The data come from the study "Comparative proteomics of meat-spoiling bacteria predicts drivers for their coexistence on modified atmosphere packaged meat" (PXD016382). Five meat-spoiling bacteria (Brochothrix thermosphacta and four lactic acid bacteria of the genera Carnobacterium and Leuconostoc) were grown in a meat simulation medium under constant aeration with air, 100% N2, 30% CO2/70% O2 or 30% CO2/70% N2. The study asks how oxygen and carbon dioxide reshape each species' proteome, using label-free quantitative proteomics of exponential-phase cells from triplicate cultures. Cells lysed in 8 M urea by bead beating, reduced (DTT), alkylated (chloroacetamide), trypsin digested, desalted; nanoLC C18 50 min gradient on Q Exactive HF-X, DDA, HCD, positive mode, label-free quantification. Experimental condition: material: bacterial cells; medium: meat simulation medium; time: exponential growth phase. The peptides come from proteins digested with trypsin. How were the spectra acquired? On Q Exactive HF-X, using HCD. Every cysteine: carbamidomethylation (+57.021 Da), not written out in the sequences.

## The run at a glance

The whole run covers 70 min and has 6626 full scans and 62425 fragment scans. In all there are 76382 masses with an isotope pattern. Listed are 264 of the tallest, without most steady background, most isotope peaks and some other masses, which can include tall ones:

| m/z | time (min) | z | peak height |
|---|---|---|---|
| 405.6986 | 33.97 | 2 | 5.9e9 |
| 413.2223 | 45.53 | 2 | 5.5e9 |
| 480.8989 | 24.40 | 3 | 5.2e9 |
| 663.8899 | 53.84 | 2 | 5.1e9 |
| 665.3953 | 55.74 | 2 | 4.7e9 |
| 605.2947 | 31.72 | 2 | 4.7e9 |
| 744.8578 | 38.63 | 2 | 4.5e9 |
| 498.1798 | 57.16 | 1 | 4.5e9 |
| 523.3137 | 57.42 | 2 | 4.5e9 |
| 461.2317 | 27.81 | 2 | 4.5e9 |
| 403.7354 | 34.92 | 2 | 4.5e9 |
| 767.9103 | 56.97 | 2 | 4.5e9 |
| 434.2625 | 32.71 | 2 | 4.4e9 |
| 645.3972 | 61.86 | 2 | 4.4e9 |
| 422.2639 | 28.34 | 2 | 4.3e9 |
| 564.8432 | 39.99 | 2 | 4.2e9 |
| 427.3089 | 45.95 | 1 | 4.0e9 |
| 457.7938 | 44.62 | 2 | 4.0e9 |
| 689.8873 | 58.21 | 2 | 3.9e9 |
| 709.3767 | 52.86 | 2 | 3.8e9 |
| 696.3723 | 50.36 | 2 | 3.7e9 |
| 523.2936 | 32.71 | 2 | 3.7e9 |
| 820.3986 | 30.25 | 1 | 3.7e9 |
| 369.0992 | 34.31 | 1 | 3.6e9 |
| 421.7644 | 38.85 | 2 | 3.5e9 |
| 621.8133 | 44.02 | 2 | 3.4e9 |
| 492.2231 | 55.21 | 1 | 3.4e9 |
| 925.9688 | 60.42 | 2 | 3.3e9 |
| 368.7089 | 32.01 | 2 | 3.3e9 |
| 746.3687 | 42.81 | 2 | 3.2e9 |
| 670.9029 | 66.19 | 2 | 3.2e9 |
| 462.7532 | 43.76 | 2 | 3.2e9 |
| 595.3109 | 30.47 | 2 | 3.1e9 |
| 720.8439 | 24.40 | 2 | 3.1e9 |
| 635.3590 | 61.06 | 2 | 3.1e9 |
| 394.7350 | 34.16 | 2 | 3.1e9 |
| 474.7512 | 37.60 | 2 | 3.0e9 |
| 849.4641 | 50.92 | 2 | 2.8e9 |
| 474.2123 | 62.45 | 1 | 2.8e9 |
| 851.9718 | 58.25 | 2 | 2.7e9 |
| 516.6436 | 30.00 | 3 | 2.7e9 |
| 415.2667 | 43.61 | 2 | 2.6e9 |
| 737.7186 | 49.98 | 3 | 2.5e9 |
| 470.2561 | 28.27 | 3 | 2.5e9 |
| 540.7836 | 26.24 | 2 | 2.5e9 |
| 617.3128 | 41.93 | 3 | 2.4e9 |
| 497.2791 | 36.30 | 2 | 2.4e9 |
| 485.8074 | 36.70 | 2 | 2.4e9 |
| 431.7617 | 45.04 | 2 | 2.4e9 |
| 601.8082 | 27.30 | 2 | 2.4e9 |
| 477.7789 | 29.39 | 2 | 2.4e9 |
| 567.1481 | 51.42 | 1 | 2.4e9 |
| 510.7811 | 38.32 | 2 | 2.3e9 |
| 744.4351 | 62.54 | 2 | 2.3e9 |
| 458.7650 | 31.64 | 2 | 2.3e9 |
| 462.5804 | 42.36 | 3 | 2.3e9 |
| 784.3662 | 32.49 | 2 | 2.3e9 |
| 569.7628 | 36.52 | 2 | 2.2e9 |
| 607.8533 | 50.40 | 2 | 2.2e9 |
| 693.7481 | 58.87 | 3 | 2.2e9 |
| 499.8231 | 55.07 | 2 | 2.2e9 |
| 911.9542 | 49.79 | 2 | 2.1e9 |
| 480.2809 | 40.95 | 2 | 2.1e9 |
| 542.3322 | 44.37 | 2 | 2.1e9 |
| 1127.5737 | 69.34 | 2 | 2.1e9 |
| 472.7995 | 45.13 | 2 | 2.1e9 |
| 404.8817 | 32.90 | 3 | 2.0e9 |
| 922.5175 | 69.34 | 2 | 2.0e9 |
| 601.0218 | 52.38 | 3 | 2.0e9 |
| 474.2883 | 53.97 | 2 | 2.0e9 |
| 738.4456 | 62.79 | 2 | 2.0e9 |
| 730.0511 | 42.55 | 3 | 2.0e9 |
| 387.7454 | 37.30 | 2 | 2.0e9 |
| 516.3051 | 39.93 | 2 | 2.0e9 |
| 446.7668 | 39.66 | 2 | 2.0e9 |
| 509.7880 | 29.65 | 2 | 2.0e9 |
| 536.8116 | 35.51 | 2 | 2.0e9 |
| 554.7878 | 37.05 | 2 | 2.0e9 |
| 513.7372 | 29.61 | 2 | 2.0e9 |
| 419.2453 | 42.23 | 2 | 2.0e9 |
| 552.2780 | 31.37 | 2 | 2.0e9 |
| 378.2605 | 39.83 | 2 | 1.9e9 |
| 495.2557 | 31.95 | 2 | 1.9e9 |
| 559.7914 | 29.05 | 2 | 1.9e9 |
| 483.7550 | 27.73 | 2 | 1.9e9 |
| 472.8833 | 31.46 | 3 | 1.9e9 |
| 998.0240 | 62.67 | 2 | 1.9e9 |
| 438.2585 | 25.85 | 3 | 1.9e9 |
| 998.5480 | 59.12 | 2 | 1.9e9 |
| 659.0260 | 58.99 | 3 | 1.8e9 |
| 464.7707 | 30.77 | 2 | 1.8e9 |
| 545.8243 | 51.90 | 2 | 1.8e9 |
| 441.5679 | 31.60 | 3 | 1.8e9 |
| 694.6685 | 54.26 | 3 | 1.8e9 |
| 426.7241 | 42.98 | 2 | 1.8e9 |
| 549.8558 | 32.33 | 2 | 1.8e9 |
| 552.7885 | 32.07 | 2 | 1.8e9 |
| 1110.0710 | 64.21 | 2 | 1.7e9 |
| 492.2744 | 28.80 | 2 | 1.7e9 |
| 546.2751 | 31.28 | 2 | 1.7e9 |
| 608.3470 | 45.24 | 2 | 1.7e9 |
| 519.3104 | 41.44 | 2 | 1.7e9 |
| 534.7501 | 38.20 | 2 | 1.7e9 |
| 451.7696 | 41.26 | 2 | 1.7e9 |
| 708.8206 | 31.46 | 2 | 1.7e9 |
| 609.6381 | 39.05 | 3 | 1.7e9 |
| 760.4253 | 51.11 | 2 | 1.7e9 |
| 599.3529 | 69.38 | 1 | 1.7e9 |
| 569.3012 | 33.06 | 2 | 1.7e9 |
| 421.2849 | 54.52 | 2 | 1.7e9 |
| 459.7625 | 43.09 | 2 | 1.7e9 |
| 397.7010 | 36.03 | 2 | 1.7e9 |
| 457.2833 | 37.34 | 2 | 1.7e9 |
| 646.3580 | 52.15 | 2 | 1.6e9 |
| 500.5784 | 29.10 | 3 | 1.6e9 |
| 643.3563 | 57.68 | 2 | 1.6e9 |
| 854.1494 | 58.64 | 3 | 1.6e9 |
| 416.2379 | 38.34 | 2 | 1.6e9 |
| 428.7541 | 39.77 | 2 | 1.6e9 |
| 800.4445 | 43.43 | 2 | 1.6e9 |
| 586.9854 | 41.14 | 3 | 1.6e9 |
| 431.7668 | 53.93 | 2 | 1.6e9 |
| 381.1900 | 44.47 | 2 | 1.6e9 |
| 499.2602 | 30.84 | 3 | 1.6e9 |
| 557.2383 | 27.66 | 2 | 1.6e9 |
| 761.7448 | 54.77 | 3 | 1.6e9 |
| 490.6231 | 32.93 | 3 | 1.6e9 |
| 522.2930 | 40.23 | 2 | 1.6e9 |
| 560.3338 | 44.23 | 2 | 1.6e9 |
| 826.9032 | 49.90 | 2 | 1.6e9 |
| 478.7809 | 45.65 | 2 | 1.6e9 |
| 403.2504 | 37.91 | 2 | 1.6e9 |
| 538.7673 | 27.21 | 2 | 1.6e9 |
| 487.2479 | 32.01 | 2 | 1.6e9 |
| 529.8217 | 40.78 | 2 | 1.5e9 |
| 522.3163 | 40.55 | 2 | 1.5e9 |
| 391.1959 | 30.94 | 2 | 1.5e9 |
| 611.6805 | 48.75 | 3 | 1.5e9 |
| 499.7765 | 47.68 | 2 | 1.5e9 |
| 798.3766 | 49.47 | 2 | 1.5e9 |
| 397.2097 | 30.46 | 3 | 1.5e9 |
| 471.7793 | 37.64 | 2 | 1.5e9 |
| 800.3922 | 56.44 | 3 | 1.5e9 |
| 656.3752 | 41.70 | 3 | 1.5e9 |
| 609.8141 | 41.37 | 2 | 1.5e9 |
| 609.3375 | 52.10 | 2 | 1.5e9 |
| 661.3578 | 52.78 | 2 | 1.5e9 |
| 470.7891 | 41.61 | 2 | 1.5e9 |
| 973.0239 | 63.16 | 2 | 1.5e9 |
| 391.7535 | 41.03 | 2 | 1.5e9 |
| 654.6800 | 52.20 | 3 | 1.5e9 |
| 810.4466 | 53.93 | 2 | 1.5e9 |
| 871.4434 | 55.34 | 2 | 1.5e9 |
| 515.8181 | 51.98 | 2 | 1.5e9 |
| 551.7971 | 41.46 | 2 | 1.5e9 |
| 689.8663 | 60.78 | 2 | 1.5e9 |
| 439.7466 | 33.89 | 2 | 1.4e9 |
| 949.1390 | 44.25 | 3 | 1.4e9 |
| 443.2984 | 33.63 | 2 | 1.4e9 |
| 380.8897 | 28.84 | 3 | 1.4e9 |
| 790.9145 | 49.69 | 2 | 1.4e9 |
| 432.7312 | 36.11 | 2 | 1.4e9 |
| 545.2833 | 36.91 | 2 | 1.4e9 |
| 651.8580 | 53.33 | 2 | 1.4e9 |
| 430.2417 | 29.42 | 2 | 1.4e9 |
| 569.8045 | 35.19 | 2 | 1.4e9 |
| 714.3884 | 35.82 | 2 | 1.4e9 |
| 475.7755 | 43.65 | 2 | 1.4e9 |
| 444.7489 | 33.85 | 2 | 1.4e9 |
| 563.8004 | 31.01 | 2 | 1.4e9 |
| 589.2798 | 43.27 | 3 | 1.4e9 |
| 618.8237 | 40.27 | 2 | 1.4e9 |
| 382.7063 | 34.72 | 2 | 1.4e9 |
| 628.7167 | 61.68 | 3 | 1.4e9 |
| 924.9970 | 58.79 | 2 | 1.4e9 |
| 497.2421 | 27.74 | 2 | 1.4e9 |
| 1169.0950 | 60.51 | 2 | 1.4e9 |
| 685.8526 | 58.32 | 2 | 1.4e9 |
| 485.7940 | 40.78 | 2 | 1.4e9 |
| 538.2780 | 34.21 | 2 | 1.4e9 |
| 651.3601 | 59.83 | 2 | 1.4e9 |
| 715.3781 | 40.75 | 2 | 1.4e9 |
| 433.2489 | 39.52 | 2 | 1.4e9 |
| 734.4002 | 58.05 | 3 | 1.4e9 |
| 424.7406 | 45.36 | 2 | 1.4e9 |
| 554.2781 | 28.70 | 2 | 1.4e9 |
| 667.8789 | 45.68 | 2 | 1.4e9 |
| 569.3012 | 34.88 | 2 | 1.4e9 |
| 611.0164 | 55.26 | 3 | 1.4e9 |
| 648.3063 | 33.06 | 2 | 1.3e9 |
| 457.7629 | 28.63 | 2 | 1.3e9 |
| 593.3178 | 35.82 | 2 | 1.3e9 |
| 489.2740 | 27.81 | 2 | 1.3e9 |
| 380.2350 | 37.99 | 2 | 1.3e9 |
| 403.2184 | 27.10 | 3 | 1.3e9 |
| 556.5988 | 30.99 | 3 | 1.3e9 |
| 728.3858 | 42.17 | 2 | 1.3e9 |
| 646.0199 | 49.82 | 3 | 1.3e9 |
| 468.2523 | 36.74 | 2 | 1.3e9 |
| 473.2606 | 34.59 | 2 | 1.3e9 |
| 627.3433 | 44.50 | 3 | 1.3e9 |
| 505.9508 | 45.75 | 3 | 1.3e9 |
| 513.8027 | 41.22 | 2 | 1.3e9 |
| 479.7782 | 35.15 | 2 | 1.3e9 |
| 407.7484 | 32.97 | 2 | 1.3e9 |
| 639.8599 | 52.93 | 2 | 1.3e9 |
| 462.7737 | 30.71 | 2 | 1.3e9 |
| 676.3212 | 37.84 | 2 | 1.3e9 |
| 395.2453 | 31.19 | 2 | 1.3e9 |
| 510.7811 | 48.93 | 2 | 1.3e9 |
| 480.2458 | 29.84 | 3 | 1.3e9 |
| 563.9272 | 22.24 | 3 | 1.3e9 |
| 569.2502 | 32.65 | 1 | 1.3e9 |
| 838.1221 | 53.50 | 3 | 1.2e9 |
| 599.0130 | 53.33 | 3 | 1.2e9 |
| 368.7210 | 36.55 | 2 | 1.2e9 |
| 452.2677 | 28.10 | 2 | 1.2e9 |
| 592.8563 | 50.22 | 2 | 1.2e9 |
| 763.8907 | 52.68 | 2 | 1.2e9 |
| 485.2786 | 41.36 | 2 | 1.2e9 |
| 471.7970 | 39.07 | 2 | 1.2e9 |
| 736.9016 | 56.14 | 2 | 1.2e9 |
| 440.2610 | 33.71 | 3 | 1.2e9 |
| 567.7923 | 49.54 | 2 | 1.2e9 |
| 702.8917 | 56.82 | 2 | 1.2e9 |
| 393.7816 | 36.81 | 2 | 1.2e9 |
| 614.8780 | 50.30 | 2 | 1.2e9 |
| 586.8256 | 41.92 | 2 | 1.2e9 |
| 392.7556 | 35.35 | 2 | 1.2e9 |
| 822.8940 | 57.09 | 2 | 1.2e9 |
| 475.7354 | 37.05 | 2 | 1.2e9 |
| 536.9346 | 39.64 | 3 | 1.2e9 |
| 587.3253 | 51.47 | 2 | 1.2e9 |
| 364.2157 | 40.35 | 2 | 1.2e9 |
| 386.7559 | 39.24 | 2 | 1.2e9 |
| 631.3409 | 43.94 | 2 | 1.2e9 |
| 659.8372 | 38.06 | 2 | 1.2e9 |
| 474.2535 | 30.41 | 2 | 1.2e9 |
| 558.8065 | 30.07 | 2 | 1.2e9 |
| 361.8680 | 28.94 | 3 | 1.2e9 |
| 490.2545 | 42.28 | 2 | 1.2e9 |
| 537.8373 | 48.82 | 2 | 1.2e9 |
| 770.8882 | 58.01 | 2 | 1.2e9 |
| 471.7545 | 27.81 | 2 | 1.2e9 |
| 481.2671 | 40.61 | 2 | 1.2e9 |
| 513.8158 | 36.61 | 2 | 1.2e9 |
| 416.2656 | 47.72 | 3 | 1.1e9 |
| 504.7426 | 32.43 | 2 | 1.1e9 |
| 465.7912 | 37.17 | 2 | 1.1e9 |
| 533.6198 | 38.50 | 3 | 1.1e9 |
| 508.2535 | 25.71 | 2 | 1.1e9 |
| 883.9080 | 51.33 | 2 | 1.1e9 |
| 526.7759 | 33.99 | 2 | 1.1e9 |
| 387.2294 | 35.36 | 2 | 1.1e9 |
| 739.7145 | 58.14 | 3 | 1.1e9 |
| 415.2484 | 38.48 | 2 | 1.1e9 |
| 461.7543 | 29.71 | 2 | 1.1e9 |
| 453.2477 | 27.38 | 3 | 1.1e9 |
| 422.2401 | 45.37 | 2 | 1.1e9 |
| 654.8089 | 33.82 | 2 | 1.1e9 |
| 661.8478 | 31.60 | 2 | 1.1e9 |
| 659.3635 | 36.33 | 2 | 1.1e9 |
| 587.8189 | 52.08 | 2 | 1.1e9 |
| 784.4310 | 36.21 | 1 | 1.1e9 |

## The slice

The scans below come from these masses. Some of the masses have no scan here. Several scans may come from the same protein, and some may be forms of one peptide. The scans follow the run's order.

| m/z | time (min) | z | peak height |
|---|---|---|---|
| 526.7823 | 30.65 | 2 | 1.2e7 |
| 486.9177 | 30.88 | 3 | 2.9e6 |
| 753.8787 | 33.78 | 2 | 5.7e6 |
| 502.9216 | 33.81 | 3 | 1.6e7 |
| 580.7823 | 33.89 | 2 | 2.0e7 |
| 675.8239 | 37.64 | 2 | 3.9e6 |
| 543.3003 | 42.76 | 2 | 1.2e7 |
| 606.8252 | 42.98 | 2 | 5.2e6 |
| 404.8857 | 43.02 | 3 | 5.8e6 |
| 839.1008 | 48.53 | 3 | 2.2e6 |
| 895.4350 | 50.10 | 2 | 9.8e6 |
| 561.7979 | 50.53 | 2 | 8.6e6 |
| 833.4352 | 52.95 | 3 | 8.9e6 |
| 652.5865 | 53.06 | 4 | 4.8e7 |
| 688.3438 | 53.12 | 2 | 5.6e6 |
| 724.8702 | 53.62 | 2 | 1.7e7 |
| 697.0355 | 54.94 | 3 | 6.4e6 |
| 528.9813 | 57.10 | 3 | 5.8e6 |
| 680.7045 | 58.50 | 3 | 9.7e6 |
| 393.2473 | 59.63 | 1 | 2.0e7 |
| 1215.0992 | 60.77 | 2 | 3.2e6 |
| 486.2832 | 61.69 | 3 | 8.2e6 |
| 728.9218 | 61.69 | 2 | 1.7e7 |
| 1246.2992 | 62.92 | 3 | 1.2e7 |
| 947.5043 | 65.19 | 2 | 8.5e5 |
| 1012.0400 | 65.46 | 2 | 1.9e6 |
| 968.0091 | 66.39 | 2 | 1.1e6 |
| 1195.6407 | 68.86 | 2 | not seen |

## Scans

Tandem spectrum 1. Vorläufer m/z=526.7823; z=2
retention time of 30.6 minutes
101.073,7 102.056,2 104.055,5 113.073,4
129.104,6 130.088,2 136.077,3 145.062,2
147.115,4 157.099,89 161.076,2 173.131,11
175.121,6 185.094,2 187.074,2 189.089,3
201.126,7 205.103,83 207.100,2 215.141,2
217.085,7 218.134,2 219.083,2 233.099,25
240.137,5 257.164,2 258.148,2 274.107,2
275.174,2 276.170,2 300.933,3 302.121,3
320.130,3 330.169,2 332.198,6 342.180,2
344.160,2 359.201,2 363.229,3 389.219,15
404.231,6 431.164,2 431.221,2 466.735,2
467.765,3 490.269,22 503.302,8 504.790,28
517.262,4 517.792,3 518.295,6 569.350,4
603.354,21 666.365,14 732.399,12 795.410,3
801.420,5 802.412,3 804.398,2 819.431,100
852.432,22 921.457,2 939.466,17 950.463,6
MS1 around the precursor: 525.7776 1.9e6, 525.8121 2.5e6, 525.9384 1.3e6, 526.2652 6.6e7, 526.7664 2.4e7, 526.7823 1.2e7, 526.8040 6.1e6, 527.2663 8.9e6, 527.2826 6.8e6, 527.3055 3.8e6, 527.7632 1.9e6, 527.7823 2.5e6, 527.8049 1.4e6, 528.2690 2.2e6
Assignments: none
Best candidate: no reliable match

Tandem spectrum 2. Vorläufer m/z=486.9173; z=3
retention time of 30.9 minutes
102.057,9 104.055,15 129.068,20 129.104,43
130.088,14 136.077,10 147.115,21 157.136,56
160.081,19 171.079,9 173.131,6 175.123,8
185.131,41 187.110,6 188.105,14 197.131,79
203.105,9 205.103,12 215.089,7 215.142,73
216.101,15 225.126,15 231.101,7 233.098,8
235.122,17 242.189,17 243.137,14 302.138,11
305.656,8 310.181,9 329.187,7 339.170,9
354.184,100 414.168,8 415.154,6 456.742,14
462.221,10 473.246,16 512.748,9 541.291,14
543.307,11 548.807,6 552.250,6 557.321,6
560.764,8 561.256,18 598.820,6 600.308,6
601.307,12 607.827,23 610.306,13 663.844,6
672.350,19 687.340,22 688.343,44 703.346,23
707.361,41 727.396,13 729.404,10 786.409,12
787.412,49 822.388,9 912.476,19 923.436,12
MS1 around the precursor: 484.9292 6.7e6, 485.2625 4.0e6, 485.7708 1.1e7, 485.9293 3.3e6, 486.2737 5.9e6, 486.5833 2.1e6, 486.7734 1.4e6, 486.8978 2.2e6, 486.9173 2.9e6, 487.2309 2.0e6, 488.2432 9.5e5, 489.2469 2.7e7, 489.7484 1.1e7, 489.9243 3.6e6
Assignments: 147.115 [y1] | 923.436 [y9] | 462.221 [y9^2] | 822.388 [b8] | 130.088 [y1-NH3] | 203.105 [y4-NH3^2] | 173.131 [a2]
Best candidate: ISTFSTNANTTSSK
Confidence in the match: 45%

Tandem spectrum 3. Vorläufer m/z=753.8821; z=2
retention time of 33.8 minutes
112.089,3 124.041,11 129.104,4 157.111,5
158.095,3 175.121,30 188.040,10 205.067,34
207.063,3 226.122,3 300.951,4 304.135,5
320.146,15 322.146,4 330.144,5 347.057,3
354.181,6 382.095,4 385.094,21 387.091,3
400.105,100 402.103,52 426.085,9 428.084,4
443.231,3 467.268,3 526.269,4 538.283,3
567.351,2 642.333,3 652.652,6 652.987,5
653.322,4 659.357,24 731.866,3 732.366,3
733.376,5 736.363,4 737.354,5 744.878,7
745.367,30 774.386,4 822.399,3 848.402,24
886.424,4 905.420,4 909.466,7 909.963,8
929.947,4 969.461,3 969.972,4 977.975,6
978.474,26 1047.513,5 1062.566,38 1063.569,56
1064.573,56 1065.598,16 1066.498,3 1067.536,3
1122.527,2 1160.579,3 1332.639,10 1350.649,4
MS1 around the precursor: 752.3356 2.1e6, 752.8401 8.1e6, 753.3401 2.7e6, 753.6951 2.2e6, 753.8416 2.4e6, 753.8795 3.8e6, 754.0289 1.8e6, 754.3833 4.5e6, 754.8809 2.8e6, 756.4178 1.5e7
Assignments: 175.121 [y1] | 659.357 [y6] | 774.386 [y7] | 1350.649 [y13] | 733.376 [b7] | 848.402 [b8] | 1160.579 [b11] | 1332.639 [b13] | 157.111 [y1-H2O] | 158.095 [y1-NH3] | 330.144 [y3-NH3] | 443.231 [y4-NH3] | 642.333 [y6-NH3] | 744.878 [prec-H2O^2] | 745.367 [prec-NH3^2] | 112.089 [immonium R-NH3]
Best candidate: RGATFAEDQAIGDR
Confidence in the match: 90%

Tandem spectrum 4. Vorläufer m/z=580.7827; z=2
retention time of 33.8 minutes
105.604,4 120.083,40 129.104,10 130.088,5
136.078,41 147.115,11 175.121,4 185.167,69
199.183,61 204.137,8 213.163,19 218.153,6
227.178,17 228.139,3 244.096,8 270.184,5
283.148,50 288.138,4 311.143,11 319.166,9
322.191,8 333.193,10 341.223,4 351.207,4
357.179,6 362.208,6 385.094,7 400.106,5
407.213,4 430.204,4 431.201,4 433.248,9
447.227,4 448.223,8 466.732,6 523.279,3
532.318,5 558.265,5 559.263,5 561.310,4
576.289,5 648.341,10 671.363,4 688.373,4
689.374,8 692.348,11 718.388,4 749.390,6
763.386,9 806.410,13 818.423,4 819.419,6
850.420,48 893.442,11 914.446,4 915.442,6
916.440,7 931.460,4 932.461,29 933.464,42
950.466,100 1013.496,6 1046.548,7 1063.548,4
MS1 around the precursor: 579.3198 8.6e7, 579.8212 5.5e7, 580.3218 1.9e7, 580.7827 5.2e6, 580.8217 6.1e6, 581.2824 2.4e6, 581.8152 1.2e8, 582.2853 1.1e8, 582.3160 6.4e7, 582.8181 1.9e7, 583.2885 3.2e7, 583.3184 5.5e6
Assignments: 147.115 [y1] | 218.153 [y2] | 362.208 [y4] | 433.248 [y5] | 532.318 [y6] | 692.348 [y7] | 763.386 [y8] | 850.420 [y9] | 311.143 [b2] | 129.104 [y1-H2O] | 130.088 [y1-NH3] | 283.148 [a2] | 228.139 [int(VAG)] | 120.083 [immonium F] | 136.078 [immonium Y]
Best candidate: FYSACVAGSAK
Confidence in the match: 99%

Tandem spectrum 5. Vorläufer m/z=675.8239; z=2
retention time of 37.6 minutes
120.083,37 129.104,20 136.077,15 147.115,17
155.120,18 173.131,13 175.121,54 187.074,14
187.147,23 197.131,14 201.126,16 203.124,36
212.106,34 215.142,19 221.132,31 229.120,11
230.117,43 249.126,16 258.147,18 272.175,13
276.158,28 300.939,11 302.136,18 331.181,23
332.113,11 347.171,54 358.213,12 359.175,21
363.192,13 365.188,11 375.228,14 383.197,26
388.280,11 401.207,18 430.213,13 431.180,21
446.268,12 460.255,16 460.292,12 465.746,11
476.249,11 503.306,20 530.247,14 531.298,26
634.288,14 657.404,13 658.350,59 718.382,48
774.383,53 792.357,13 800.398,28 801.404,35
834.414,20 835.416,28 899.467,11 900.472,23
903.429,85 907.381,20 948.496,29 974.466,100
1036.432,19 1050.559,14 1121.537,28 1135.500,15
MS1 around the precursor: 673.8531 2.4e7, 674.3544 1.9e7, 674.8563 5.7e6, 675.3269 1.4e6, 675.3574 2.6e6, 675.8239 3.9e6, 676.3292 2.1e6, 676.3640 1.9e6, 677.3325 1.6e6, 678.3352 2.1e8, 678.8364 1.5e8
Assignments: 175.121 [y1] | 347.171 [y3] | 460.255 [y4] | 531.298 [y5] | 774.383 [y7] | 903.429 [y8] | 974.466 [y9] | 1121.537 [y10] | 230.117 [b3] | 212.106 [b3-H2O] | 359.175 [b4-H2O] | 430.213 [b5-H2O] | 120.083 [immonium F]
Best candidate: GATFAEDQAIGDR
Confidence in the match: 90%

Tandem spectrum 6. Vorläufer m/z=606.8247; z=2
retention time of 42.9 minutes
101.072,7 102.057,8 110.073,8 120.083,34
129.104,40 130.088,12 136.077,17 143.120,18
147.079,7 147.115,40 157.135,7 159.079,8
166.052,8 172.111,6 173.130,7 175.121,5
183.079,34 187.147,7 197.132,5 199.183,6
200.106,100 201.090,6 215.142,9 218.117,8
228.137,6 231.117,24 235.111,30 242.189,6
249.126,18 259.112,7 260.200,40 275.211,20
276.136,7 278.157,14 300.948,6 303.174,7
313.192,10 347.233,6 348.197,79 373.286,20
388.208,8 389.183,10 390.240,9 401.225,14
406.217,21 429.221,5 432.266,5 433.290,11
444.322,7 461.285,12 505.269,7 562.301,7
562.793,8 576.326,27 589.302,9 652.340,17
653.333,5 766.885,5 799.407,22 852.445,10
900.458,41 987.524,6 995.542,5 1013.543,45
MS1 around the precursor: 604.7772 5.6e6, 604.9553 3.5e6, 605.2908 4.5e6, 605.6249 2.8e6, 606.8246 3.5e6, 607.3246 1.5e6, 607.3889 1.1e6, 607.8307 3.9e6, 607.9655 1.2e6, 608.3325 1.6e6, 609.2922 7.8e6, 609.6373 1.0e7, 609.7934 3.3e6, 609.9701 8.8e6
Assignments: 147.115 [y1] | 275.211 [y2] | 390.240 [y3] | 505.269 [y4] | 652.340 [y5] | 799.407 [y6] | 900.458 [y7] | 1013.543 [y8] | 200.106 [b2] | 313.192 [b3] | 129.104 [y1-H2O] | 130.088 [y1-NH3] | 995.542 [y8-H2O] | 562.301 [y9-H2O^2] | 562.793 [y9-NH3^2] | 183.079 [b2-NH3] | 172.111 [a2] | 187.147 [int(LT-CO)] | 197.132 [int(LT-H2O)] | 215.142 [int(LT)] | 231.117 [int(TF-H2O)] | 249.126 [int(TF)] | 101.072 [immonium Q] | 120.083 [immonium F]
Best candidate: AQLTFFDDKK
Confidence in the match: 99%

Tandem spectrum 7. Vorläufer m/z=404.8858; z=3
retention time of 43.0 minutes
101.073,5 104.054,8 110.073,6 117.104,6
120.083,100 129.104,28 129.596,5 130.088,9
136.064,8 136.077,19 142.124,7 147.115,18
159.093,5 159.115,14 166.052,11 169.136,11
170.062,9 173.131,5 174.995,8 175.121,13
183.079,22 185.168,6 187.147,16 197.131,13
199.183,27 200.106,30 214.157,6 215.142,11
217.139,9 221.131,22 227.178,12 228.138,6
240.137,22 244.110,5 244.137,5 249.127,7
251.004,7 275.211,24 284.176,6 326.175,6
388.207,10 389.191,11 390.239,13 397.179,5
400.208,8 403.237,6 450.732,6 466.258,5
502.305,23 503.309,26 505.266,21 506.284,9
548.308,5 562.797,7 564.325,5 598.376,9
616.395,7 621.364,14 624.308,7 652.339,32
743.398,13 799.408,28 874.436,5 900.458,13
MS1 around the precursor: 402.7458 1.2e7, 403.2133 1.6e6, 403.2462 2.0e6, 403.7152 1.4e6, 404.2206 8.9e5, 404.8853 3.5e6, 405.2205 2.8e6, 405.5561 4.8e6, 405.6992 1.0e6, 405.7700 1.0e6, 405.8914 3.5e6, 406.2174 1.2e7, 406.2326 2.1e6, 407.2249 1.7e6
The same neutral mass as scan 6, in a different charge state and at about the same time. The peaks in common include scan 6's b2, y1, y2, y3, y4, y5, y6 and y7.
Assignments: 147.115 [y1] | 275.211 [y2] | 390.239 [y3] | 505.266 [y4] | 652.339 [y5] | 799.408 [y6] | 400.208 [y6^2] | 900.458 [y7] | 450.732 [y7^2] | 200.106 [b2] | 129.104 [y1-H2O] | 130.088 [y1-NH3] | 129.596 [y2-NH3^2] | 562.797 [y9-NH3^2] | 183.079 [b2-NH3] | 101.073 [immonium Q] | 120.083 [immonium F]
Best candidate: AQLTFFDDKK
Confidence in the match: 99%

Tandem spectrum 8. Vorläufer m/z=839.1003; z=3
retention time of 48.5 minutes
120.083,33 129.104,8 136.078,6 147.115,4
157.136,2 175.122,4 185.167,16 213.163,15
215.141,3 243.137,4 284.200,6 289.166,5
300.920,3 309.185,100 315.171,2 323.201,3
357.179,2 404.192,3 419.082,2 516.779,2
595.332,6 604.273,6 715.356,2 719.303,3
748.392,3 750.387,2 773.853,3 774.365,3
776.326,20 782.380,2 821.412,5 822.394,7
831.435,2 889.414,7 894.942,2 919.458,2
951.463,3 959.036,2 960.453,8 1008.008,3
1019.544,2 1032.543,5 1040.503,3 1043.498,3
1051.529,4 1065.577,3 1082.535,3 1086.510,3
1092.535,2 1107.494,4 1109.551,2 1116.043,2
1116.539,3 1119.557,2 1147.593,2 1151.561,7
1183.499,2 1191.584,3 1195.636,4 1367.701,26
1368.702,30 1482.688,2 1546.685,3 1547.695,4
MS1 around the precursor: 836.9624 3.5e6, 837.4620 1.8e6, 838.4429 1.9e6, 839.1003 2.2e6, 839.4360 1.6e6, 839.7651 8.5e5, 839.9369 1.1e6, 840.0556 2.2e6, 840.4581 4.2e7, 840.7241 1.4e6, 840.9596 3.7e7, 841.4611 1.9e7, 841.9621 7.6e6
Assignments: 175.122 [y1] | 404.192 [y3] | 604.273 [y5] | 719.303 [y6] | 776.326 [y7] | 889.414 [y8] | 960.453 [y9] | 1107.494 [y10] | 1546.685 [y14] | 773.853 [y14^2] | 951.463 [y17^2] | 1008.008 [y18^2] | 1051.529 [y19^2] | 1116.043 [y20^2] | 1151.561 [y21^2] | 213.163 [b2] | 284.200 [b3] | 185.167 [a2] | 315.171 [int(SLN)] | 357.179 [int(AIGD)] | 1116.539 [y20^2 iso1] | 1547.695 [y14 iso1]
Best candidate: VLAESLNLKPENVM[Oxidation]AIGDAENDR with an M+1 precursor
Confidence in the match: 99%

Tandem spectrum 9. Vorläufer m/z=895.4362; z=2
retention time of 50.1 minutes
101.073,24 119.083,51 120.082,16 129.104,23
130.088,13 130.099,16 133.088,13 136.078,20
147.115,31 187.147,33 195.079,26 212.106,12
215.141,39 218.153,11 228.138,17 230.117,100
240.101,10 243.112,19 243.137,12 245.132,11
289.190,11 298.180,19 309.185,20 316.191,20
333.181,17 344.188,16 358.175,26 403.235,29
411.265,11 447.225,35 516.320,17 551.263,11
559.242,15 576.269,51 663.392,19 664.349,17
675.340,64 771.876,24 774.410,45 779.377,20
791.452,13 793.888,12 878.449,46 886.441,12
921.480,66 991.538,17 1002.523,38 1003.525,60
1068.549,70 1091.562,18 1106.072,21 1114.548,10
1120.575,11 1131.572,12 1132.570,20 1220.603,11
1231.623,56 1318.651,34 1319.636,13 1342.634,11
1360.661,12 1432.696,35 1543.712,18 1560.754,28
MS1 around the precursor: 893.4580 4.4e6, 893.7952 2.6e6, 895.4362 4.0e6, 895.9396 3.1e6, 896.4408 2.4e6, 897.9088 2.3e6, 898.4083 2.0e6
Assignments: 147.115 [y1] | 333.181 [y3] | 447.225 [y4] | 576.269 [y5] | 675.340 [y6] | 774.410 [y7] | 921.480 [y8] | 1068.549 [y9] | 1231.623 [y10] | 1318.651 [y11] | 1432.696 [y12] | 1560.754 [y13] | 230.117 [b2] | 358.175 [b3] | 129.104 [y1-H2O] | 130.088 [y1-NH3] | 559.242 [y5-NH3] | 771.876 [y13-H2O^2] | 212.106 [b2-H2O] | 243.112 [int(QN)] | 101.073 [immonium Q] | 120.082 [immonium F] | 136.078 [immonium Y]
Best candidate: TQQNSYFFVVENGEK
Confidence in the match: 99%

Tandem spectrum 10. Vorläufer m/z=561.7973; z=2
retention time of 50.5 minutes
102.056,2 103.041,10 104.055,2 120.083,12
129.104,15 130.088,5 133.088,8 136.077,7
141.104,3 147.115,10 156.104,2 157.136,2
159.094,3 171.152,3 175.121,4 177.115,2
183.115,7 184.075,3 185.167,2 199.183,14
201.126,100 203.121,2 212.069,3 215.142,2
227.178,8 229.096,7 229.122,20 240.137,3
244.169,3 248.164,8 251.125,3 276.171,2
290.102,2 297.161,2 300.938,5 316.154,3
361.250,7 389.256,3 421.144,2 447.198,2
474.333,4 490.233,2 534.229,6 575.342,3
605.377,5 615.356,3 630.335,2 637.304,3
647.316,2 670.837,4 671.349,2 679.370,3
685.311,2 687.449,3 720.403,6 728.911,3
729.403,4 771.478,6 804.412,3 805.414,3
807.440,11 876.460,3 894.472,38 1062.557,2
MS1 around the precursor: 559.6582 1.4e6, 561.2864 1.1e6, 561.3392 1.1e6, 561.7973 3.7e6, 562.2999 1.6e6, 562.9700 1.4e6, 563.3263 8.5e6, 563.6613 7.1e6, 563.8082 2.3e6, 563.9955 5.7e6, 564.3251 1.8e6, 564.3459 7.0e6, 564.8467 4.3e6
Assignments: 147.115 [y1] | 248.164 [y2] | 361.250 [y3] | 474.333 [y4] | 605.377 [y5] | 720.403 [y6] | 807.440 [y7] | 894.472 [y8] | 229.122 [b2] | 316.154 [b3] | 129.104 [y1-H2O] | 130.088 [y1-NH3] | 876.460 [y8-H2O] | 201.126 [a2] | 199.183 [int(LL-CO)] | 215.142 [int(LT)] | 227.178 [int(LL)] | 290.102 [int(SSD)] | 421.144 [int(SSDM)] | 447.198 [int(SDML)] | 104.055 [immonium M]
Best candidate: DLSSDMLLTK
Confidence in the match: 99%

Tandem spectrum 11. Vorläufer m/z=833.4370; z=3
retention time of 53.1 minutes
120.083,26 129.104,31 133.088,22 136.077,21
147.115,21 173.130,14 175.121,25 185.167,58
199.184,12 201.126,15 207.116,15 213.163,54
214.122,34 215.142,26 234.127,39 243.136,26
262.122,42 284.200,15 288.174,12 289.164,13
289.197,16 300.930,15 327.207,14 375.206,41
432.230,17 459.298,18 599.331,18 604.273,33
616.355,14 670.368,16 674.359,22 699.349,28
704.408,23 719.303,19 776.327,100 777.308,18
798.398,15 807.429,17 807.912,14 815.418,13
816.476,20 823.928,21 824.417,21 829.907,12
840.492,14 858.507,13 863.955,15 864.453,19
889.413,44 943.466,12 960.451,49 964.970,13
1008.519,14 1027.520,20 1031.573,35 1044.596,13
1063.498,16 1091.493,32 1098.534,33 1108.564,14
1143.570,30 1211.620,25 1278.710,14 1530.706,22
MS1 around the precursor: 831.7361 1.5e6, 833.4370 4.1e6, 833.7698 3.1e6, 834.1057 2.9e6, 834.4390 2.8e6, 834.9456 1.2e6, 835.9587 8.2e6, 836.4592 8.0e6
Assignments: 175.121 [y1] | 604.273 [y5] | 719.303 [y6] | 776.327 [y7] | 889.413 [y8] | 960.451 [y9] | 1091.493 [y10] | 1530.706 [y14] | 829.907 [y15^2] | 943.466 [y17^2] | 1143.570 [y21^2] | 213.163 [b2] | 284.200 [b3] | 840.492 [b8] | 704.408 [b13^2] | 185.167 [a2]
Best candidate: VLAESLNLKPENVMAIGDAENDR
Confidence in the match: 99%

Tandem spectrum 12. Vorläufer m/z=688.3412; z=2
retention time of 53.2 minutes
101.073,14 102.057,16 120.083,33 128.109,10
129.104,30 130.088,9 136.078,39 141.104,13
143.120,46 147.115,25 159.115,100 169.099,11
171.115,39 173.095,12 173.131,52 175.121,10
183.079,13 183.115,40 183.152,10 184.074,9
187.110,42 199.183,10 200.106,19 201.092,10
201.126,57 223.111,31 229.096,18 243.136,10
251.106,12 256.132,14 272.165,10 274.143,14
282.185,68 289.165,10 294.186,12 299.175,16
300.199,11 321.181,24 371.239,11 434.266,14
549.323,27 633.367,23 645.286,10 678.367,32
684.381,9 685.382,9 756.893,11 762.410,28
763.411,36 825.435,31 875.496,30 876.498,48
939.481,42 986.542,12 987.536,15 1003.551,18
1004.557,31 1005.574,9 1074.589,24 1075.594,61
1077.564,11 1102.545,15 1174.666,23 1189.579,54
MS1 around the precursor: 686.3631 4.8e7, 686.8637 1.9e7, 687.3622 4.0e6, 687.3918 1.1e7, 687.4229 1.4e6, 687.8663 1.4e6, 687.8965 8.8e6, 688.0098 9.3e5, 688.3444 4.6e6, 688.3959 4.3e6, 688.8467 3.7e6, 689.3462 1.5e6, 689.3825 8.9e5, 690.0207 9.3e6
Assignments: 175.121 [y1] | 289.165 [y2] | 549.323 [y4] | 678.367 [y5] | 825.435 [y6] | 939.481 [y7] | 1102.545 [y8] | 1189.579 [y9] | 187.110 [b2] | 274.143 [b3] | 169.099 [b2-H2O] | 256.132 [b3-H2O] | 159.115 [a2] | 102.057 [immonium E] | 120.083 [immonium F] | 136.078 [immonium Y]
Best candidate: SVSYNFEFLNR
Confidence in the match: 90%
Probably mixed in: VTVAQLEAQLSSK, charge 2, m/z 687.39; its peaks: 147.115 [y1] | 201.126 [b2] | 321.181 [y3] | 434.266 [y4] | 633.367 [y6] | 762.410 [y7] | 875.496 [y8] | 1003.551 [y9] | 1074.589 [y10]

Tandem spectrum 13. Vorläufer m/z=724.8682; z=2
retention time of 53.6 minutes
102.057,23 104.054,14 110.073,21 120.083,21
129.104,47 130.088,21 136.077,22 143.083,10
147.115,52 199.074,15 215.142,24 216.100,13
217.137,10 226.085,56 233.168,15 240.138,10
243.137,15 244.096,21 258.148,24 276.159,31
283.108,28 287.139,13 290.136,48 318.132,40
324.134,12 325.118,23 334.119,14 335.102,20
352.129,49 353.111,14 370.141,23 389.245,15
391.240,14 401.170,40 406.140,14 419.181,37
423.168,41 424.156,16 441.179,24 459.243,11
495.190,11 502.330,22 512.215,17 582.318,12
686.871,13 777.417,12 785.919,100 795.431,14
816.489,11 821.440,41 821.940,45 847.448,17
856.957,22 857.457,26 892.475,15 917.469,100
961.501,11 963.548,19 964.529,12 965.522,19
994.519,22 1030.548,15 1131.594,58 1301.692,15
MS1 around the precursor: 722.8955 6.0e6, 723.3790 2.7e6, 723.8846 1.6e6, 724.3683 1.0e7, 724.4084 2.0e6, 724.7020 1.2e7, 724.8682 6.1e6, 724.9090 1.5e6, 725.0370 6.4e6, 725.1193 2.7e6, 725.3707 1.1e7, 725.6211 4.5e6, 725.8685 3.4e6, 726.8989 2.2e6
Assignments: 147.115 [y1] | 917.469 [y9] | 459.243 [y9^2] | 1030.548 [y10] | 1131.594 [y11] | 318.132 [b2] | 419.181 [b3] | 129.104 [y1-H2O] | 130.088 [y1-NH3] | 401.170 [b3-H2O] | 290.136 [a2] | 102.057 [immonium E] | 104.054 [immonium M]
Best candidate: MWTLPSDISEAAK
Confidence in the match: 90%

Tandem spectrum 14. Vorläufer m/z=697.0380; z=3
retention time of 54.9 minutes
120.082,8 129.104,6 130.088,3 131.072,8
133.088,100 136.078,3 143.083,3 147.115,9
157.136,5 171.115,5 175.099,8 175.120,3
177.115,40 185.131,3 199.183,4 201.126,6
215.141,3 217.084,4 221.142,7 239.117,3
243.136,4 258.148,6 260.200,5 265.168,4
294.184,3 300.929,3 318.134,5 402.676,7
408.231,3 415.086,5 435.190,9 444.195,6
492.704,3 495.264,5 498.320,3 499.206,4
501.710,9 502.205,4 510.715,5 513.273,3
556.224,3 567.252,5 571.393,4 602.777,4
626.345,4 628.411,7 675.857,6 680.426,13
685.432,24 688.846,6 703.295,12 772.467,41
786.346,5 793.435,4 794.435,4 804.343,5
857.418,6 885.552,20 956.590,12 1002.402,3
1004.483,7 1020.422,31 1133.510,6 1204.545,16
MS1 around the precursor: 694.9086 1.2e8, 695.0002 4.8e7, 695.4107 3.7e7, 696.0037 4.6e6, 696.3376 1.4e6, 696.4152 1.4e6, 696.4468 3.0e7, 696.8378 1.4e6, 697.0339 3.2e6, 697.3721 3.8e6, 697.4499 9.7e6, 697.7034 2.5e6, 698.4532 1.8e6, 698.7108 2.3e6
Assignments: 147.115 [y1] | 260.200 [y2] | 571.393 [y5] | 628.411 [y6] | 685.432 [y7] | 772.467 [y8] | 885.552 [y9] | 956.590 [y10] | 239.117 [b2] | 499.206 [b4] | 556.224 [b5] | 703.295 [b6] | 804.343 [b7] | 402.676 [b7^2] | 1020.422 [b9] | 510.715 [b9^2] | 1133.510 [b10] | 567.252 [b10^2] | 1204.545 [b11] | 602.777 [b11^2] | 129.104 [y1-H2O] | 130.088 [y1-NH3] | 444.195 [b8-H2O^2] | 1002.402 [b9-H2O] | 501.710 [b9-H2O^2] | 157.136 [int(LA-CO)] | 185.131 [int(LA)] | 201.126 [int(IS)] | 215.141 [int(TL)] | 217.084 [int(TD)] | 258.148 [int(ISG)] | 318.134 [int(TTD)] | 435.190 [int(EGFT)] | 120.082 [immonium F]
Best candidate: HTMEGFTTDLAISGGPTLLK
Confidence in the match: 99%

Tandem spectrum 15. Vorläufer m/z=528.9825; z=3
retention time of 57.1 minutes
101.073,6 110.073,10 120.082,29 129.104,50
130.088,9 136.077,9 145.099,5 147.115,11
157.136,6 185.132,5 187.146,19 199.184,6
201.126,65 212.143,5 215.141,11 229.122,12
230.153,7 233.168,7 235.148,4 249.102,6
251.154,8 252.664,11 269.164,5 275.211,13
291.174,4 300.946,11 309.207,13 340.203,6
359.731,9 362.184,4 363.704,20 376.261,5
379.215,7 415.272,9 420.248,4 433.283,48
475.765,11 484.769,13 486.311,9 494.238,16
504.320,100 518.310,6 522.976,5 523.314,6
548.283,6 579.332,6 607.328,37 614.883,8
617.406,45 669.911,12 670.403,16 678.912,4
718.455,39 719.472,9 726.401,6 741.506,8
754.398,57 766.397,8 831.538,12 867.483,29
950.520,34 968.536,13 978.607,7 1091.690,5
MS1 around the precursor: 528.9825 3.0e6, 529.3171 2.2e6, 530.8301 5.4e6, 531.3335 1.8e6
Assignments: 147.115 [y1] | 275.211 [y2] | 376.261 [y3] | 433.283 [y4] | 504.320 [y5] | 252.664 [y5^2] | 617.406 [y6] | 309.207 [y6^2] | 718.455 [y7] | 359.731 [y7^2] | 831.538 [y8] | 978.607 [y9] | 1091.690 [y10] | 614.883 [y11^2] | 678.912 [y12^2] | 229.122 [b2] | 494.238 [b4] | 607.328 [b5] | 754.398 [b6] | 867.483 [b7] | 968.536 [b8] | 484.769 [b8^2] | 129.104 [y1-H2O] | 130.088 [y1-NH3] | 415.272 [y4-H2O] | 486.311 [y5-H2O] | 669.911 [y12-H2O^2] | 670.403 [y12-NH3^2] | 950.520 [b8-H2O] | 475.765 [b8-H2O^2] | 201.126 [a2] | 579.332 [a5] | 726.401 [a6] | 522.976 [prec-H2O^3] | 157.136 [int(LA-CO)] | 185.132 [int(LA)] | 187.146 [int(LT-CO)] | 212.143 [int(TK-H2O)] | 215.141 [int(LT)] | 230.153 [int(TK)] | 251.154 [int(HL)] | 379.215 [int(IQH)] | 101.073 [immonium Q] | 110.073 [immonium H] | 120.082 [immonium F] | 523.314 [prec-H2O^3 iso1]
Best candidate: DIQHLFLTLAGTKK
Confidence in the match: 99%

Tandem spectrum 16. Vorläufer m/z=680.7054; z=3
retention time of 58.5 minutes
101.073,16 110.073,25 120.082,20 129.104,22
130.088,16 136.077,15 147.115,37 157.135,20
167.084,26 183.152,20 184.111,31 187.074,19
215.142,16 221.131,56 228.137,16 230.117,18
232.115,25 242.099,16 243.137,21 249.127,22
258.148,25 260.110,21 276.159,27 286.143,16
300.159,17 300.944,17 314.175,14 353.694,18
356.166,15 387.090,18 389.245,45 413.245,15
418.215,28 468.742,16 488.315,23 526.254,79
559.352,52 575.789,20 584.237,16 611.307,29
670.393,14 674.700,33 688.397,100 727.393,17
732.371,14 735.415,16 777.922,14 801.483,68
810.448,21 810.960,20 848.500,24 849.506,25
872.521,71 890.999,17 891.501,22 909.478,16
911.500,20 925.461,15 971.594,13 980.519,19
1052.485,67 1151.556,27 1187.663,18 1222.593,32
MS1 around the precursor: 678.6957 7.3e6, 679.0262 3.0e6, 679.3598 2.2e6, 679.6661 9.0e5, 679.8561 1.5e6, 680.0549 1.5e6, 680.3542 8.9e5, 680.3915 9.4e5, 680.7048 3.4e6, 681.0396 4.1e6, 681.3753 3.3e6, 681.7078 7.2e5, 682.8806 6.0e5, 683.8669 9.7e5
Assignments: 147.115 [y1] | 276.159 [y2] | 389.245 [y3] | 488.315 [y4] | 559.352 [y5] | 688.397 [y6] | 801.483 [y7] | 872.521 [y8] | 971.594 [y9] | 1187.663 [y11] | 727.393 [y13^2] | 777.922 [y14^2] | 890.999 [y16^2] | 260.110 [b2] | 129.104 [y1-H2O] | 130.088 [y1-NH3] | 258.148 [y2-H2O] | 242.099 [b2-H2O] | 356.166 [b3-NH3] | 353.694 [b6-H2O^2] | 418.215 [b7-H2O^2] | 468.742 [b8-H2O^2] | 1052.485 [b9-NH3] | 526.254 [b9-H2O^2] | 1151.556 [b10-NH3] | 575.789 [b10-H2O^2] | 1222.593 [b11-NH3] | 611.307 [b11-H2O^2] | 732.371 [b13-H2O^2] | 101.073 [a1] | 232.115 [a2] | 674.700 [prec-H2O^3] | 215.142 [int(LT)] | 243.137 [int(IE)] | 286.143 [int(DVA)] | 300.159 [int(EAV)] | 314.175 [int(AIE)] | 413.245 [int(VAIE)] | 110.073 [immonium H] | 891.501 [y16^2 iso1]
Best candidate: QMLLTHETDVAIEAVLEK
Confidence in the match: 99%

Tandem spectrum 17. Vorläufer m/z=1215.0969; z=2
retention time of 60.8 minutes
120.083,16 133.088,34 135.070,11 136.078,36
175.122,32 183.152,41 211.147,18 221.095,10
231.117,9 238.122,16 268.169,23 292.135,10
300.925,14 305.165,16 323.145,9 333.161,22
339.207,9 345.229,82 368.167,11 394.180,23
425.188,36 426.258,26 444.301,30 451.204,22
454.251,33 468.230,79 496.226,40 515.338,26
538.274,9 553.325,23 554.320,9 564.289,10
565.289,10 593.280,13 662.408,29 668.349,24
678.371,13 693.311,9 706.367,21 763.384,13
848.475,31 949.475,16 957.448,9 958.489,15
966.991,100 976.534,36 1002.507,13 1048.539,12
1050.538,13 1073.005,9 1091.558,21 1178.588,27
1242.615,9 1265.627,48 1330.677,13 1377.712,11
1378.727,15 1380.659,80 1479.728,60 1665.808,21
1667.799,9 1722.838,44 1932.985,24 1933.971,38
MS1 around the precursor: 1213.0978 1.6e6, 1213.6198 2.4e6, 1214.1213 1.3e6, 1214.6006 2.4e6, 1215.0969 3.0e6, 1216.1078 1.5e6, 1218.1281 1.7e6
Assignments: 175.122 [y1] | 345.229 [y3] | 444.301 [y4] | 515.338 [y5] | 662.408 [y6] | 848.475 [y8] | 976.534 [y9] | 1091.558 [y10] | 1178.588 [y11] | 1265.627 [y12] | 1380.659 [y13] | 1479.728 [y14] | 1665.808 [y15] | 1722.838 [y16] | 1932.985 [y18] | 966.991 [y18^2] | 1002.507 [y19^2] | 368.167 [b3] | 425.188 [b4] | 496.226 [b5] | 593.280 [b6] | 706.367 [b7] | 763.384 [b8] | 949.475 [b9] | 1048.539 [b10] | 468.230 [a5] | 565.289 [a6] | 678.371 [a7] | 183.152 [int(PI-CO)] | 211.147 [int(PI)] | 221.095 [int(YG)] | 268.169 [int(PIG)] | 292.135 [int(YGA)] | 339.207 [int(GAPI)] | 454.251 [int(PIGW)] | 553.325 [int(PIGWV)] | 668.349 [int(PIGWVD)] | 120.083 [immonium F] | 136.078 [immonium Y]
Best candidate: GFYGAPIGWVDSSDQGEFAVGIR with an M+1 precursor
Confidence in the match: 99%

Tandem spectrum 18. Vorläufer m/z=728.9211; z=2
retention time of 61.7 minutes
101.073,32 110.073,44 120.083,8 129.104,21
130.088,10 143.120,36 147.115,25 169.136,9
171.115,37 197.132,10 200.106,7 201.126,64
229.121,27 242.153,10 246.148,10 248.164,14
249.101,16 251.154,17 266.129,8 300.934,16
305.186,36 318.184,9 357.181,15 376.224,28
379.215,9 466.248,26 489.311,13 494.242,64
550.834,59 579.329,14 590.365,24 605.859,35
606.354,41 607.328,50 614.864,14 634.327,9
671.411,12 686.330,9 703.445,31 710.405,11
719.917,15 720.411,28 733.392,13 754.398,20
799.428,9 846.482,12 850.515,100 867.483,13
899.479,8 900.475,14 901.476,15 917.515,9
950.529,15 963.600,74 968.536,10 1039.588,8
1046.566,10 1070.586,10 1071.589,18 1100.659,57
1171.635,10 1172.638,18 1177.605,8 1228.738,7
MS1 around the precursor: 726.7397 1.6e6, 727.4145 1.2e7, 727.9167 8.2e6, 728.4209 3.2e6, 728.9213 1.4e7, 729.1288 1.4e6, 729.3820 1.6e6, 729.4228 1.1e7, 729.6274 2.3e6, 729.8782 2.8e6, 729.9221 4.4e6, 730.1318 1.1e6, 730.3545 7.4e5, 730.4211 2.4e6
Against scan 15, the neutral mass is about 128.10 Da lighter. The peaks in common include scan 15's b2, b4, b5, b6, b7, b8 and y1. Moved by the same mass: scan 15's y3 to 248.164 (y2 here), y4 to 305.186 (y3 here), y5 to 376.224 (y4 here), y6 to 489.311 (y5 here), y7 to 590.365 (y6 here).
Assignments: 147.115 [y1] | 248.164 [y2] | 305.186 [y3] | 376.224 [y4] | 489.311 [y5] | 590.365 [y6] | 703.445 [y7] | 850.515 [y8] | 963.600 [y9] | 1100.659 [y10] | 550.834 [y10^2] | 614.864 [y11^2] | 671.411 [y12^2] | 229.121 [b2] | 357.181 [b3] | 494.242 [b4] | 607.328 [b5] | 754.398 [b6] | 867.483 [b7] | 968.536 [b8] | 129.104 [y1-H2O] | 130.088 [y1-NH3] | 605.859 [y11-H2O^2] | 606.354 [y11-NH3^2] | 950.529 [b8-H2O] | 201.126 [a2] | 466.248 [a4] | 579.329 [a5] | 719.917 [prec-H2O^2] | 720.411 [prec-NH3^2] | 251.154 [int(HL)] | 266.129 [int(QH)] | 379.215 [int(IQH)] | 101.073 [immonium Q] | 110.073 [immonium H] | 120.083 [immonium F]
Best candidate: DIQHLFLTLAGTK
Confidence in the match: 99%
Probably mixed in: GLAQTVDM[Oxidation]AHEIGIAAAAMEAIVSDKER, charge 4, m/z 729.13; its peaks: 171.115 [b2] | 242.153 [b3] | 634.327 [y5] | 733.392 [y6] | 846.482 [y7] | 917.515 [y8] | 1046.566 [y9] | 1177.605 [y10]

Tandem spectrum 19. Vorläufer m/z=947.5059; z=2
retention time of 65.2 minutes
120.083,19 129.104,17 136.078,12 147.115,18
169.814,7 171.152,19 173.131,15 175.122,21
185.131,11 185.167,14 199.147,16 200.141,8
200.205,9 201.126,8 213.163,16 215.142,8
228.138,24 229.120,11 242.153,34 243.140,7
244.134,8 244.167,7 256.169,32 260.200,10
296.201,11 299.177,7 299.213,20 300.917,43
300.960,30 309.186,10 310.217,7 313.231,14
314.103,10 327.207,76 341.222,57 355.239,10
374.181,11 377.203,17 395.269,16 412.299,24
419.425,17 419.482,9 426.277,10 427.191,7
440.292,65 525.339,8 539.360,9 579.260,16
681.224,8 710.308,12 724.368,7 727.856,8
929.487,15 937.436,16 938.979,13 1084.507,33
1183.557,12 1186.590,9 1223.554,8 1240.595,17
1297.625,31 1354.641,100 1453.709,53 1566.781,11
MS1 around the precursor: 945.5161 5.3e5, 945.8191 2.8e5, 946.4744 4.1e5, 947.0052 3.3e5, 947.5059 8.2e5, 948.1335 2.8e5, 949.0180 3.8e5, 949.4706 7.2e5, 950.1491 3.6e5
Assignments: none
Best candidate: no peptide assigned

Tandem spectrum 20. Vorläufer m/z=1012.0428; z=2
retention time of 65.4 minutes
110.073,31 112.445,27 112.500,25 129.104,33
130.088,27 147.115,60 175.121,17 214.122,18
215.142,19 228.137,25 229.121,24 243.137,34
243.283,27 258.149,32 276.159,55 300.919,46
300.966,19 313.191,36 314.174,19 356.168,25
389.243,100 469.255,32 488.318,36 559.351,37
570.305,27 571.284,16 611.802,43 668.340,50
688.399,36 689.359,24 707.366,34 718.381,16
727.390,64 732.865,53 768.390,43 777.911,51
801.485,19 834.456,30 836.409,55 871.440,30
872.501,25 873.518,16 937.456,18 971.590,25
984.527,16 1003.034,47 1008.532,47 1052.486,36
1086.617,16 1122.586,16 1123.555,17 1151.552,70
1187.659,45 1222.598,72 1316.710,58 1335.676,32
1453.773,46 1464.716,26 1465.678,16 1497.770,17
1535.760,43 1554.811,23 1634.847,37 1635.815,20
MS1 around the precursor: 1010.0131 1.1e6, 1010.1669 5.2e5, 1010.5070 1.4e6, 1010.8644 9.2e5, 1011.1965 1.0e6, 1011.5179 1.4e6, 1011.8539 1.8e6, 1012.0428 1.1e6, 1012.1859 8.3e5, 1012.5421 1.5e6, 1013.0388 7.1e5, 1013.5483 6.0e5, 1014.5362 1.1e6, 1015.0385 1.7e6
Relative to scan 16, the neutral mass is about 17.02 Da lighter. Shared peaks include that scan's y4, y5, y6, y7, y9, y11, y13^2 and y14^2.
Assignments: 147.115 [y1] | 276.159 [y2] | 389.243 [y3] | 488.318 [y4] | 559.351 [y5] | 688.399 [y6] | 801.485 [y7] | 971.590 [y9] | 1086.617 [y10] | 1187.659 [y11] | 1316.710 [y12] | 1453.773 [y13] | 727.390 [y13^2] | 1554.811 [y14] | 777.911 [y14^2] | 834.456 [y15^2] | 356.168 [b3] | 469.255 [b4] | 570.305 [b5] | 707.366 [b6] | 836.409 [b7] | 937.456 [b8] | 1052.486 [b9] | 1151.552 [b10] | 1222.598 [b11] | 611.802 [b11^2] | 1335.676 [b12] | 668.340 [b12^2] | 1464.716 [b13] | 732.865 [b13^2] | 1535.760 [b14] | 768.390 [b14^2] | 1634.847 [b15] | 129.104 [y1-H2O] | 130.088 [y1-NH3] | 258.149 [y2-H2O] | 718.381 [y13-H2O^2] | 689.359 [b6-H2O] | 1123.555 [a10] | 1003.034 [prec-H2O^2] | 215.142 [int(LT)] | 243.137 [int(IE)] | 314.174 [int(AIE)] | 110.073 [immonium H]
Best candidate: [Gln->pyro-Glu]-QMLLTHETDVAIEAVLEK
Confidence in the match: 99%

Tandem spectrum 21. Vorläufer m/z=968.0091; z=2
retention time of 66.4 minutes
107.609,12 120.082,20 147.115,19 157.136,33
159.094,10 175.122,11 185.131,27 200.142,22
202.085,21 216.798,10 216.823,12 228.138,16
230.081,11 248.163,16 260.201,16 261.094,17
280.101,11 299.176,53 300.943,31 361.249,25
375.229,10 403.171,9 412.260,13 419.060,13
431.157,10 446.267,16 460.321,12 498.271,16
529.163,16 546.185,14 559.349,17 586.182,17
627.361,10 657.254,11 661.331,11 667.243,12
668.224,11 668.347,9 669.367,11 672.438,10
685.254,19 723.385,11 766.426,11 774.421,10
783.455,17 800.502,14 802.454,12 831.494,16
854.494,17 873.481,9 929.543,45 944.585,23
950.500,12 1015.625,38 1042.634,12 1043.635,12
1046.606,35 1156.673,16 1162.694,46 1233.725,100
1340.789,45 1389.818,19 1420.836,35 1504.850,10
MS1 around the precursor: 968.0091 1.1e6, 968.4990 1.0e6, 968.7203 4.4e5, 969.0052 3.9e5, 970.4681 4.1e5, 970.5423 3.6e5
Assignments: 147.115 [y1] | 248.163 [y2] | 361.249 [y3] | 460.321 [y4] | 831.494 [y7] | 944.585 [y8] | 1015.625 [y9] | 1162.694 [y10] | 1233.725 [y11] | 1389.818 [y13] | 1504.850 [y14] | 202.085 [b2] | 431.157 [b4] | 546.185 [b5] | 529.163 [b5-NH3] | 586.182 [b6-NH3] | 685.254 [b7-NH3] | 228.138 [int(GVA)] | 120.082 [immonium F]
Best candidate: SNDNDGVAFAIEELVLTK
Confidence in the match: 90%

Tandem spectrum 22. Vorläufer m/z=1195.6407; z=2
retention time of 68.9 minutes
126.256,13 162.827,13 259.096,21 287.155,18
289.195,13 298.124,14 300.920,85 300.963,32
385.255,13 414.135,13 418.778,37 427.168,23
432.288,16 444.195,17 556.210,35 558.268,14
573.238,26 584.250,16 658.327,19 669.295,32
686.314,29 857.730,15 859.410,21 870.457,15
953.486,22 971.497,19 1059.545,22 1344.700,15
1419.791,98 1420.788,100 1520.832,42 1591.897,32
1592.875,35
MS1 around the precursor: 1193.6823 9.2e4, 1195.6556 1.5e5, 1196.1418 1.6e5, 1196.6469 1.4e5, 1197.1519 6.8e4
Assignments: 432.288 [y4] | 1419.791 [y13] | 1520.832 [y14] | 444.195 [b3] | 573.238 [b4] | 971.497 [b8] | 298.124 [b2-NH3] | 427.168 [b3-NH3] | 556.210 [b4-NH3] | 669.295 [b5-NH3] | 953.486 [b8-H2O] | 287.155 [a2] | 259.096 [int(EE)] | 1420.788 [y13 iso1]
Best candidate: QWEELLATPFVTETEIAAITK
Confidence in the match: 90%

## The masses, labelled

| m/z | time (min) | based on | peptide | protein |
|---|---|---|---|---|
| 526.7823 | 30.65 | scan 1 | unassigned | - |
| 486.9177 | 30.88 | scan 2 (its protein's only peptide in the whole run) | ISTFSTNANTTSSK (only a guess) | PTS beta-glucoside transporter subunit EIIBCA (A0A1D2L529), if the peptide is right (rests on one peptide) |
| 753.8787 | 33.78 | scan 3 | RGATFAEDQAIGDR | isochorismate synthase (A0AAW9JWX6) |
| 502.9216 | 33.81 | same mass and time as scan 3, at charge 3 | RGATFAEDQAIGDR | isochorismate synthase (A0AAW9JWX6) |
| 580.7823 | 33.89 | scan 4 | FYSACVAGSAK | isochorismate synthase (A0AAW9JWX6) |
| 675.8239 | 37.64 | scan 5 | GATFAEDQAIGDR | isochorismate synthase (A0AAW9JWX6) |
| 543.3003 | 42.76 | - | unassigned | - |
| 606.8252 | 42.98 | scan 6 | AQLTFFDDKK | Cof-type HAD-IIB family hydrolase (A0AAW9KB16) |
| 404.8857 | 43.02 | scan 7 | AQLTFFDDKK | Cof-type HAD-IIB family hydrolase (A0AAW9KB16) |
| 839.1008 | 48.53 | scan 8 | VLAESLNLKPENVM[Oxidation]AIGDAENDR with an M+1 precursor | Cof-type HAD-IIB family hydrolase (A0AAW9KB16) |
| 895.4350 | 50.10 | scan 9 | TQQNSYFFVVENGEK | isochorismate synthase (A0AAW9JWX6) |
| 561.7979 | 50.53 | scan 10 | DLSSDMLLTK | Cof-type HAD-IIB family hydrolase (A0AAW9KB16) |
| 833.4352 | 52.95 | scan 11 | VLAESLNLKPENVMAIGDAENDR | Cof-type HAD-IIB family hydrolase (A0AAW9KB16) |
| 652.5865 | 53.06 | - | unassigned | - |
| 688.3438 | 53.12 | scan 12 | SVSYNFEFLNR | Cof-type HAD-IIB family hydrolase (A0AAW9KB16) |
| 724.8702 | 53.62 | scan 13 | MWTLPSDISEAAK | isochorismate synthase (A0AAW9JWX6) |
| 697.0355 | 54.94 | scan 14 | HTMEGFTTDLAISGGPTLLK | isochorismate synthase (A0AAW9JWX6) |
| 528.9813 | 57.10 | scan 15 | DIQHLFLTLAGTKK | isochorismate synthase (A0AAW9JWX6) |
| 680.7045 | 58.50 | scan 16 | QMLLTHETDVAIEAVLEK | isochorismate synthase (A0AAW9JWX6) |
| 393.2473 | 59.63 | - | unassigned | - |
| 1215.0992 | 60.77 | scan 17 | GFYGAPIGWVDSSDQGEFAVGIR with an M+1 precursor | isochorismate synthase (A0AAW9JWX6) |
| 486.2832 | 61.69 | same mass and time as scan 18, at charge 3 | DIQHLFLTLAGTK | isochorismate synthase (A0AAW9JWX6) |
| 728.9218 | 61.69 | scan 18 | DIQHLFLTLAGTK | isochorismate synthase (A0AAW9JWX6) |
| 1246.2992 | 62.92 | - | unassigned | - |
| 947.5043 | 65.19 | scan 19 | unassigned | - |
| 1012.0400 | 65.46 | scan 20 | [Gln->pyro-Glu]-QMLLTHETDVAIEAVLEK | isochorismate synthase (A0AAW9JWX6) |
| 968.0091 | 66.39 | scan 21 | SNDNDGVAFAIEELVLTK | Cof-type HAD-IIB family hydrolase (A0AAW9KB16) |
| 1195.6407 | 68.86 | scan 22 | QWEELLATPFVTETEIAAITK | isochorismate synthase (A0AAW9JWX6) |

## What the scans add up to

- Scans 3, 4, 5, 9, 13, 14, 15, 16, 17, 18, 20 and 22: 11 peptides of isochorismate synthase (RAK27_10685, A0AAW9JWX6). These scans cover residues 1-13, 168-188, 222-239, 243-257, 275-299, 319-338, 341-354 and 393-415 of its 462 residues.
- Scans 6, 7, 8, 10, 11, 12 and 21: 5 peptides of Cof-type HAD-IIB family hydrolase (RAK27_16935, A0AAW9KB16). These scans cover residues 104-113, 143-152, 182-192, 202-224 and 253-270 of its 270 residues.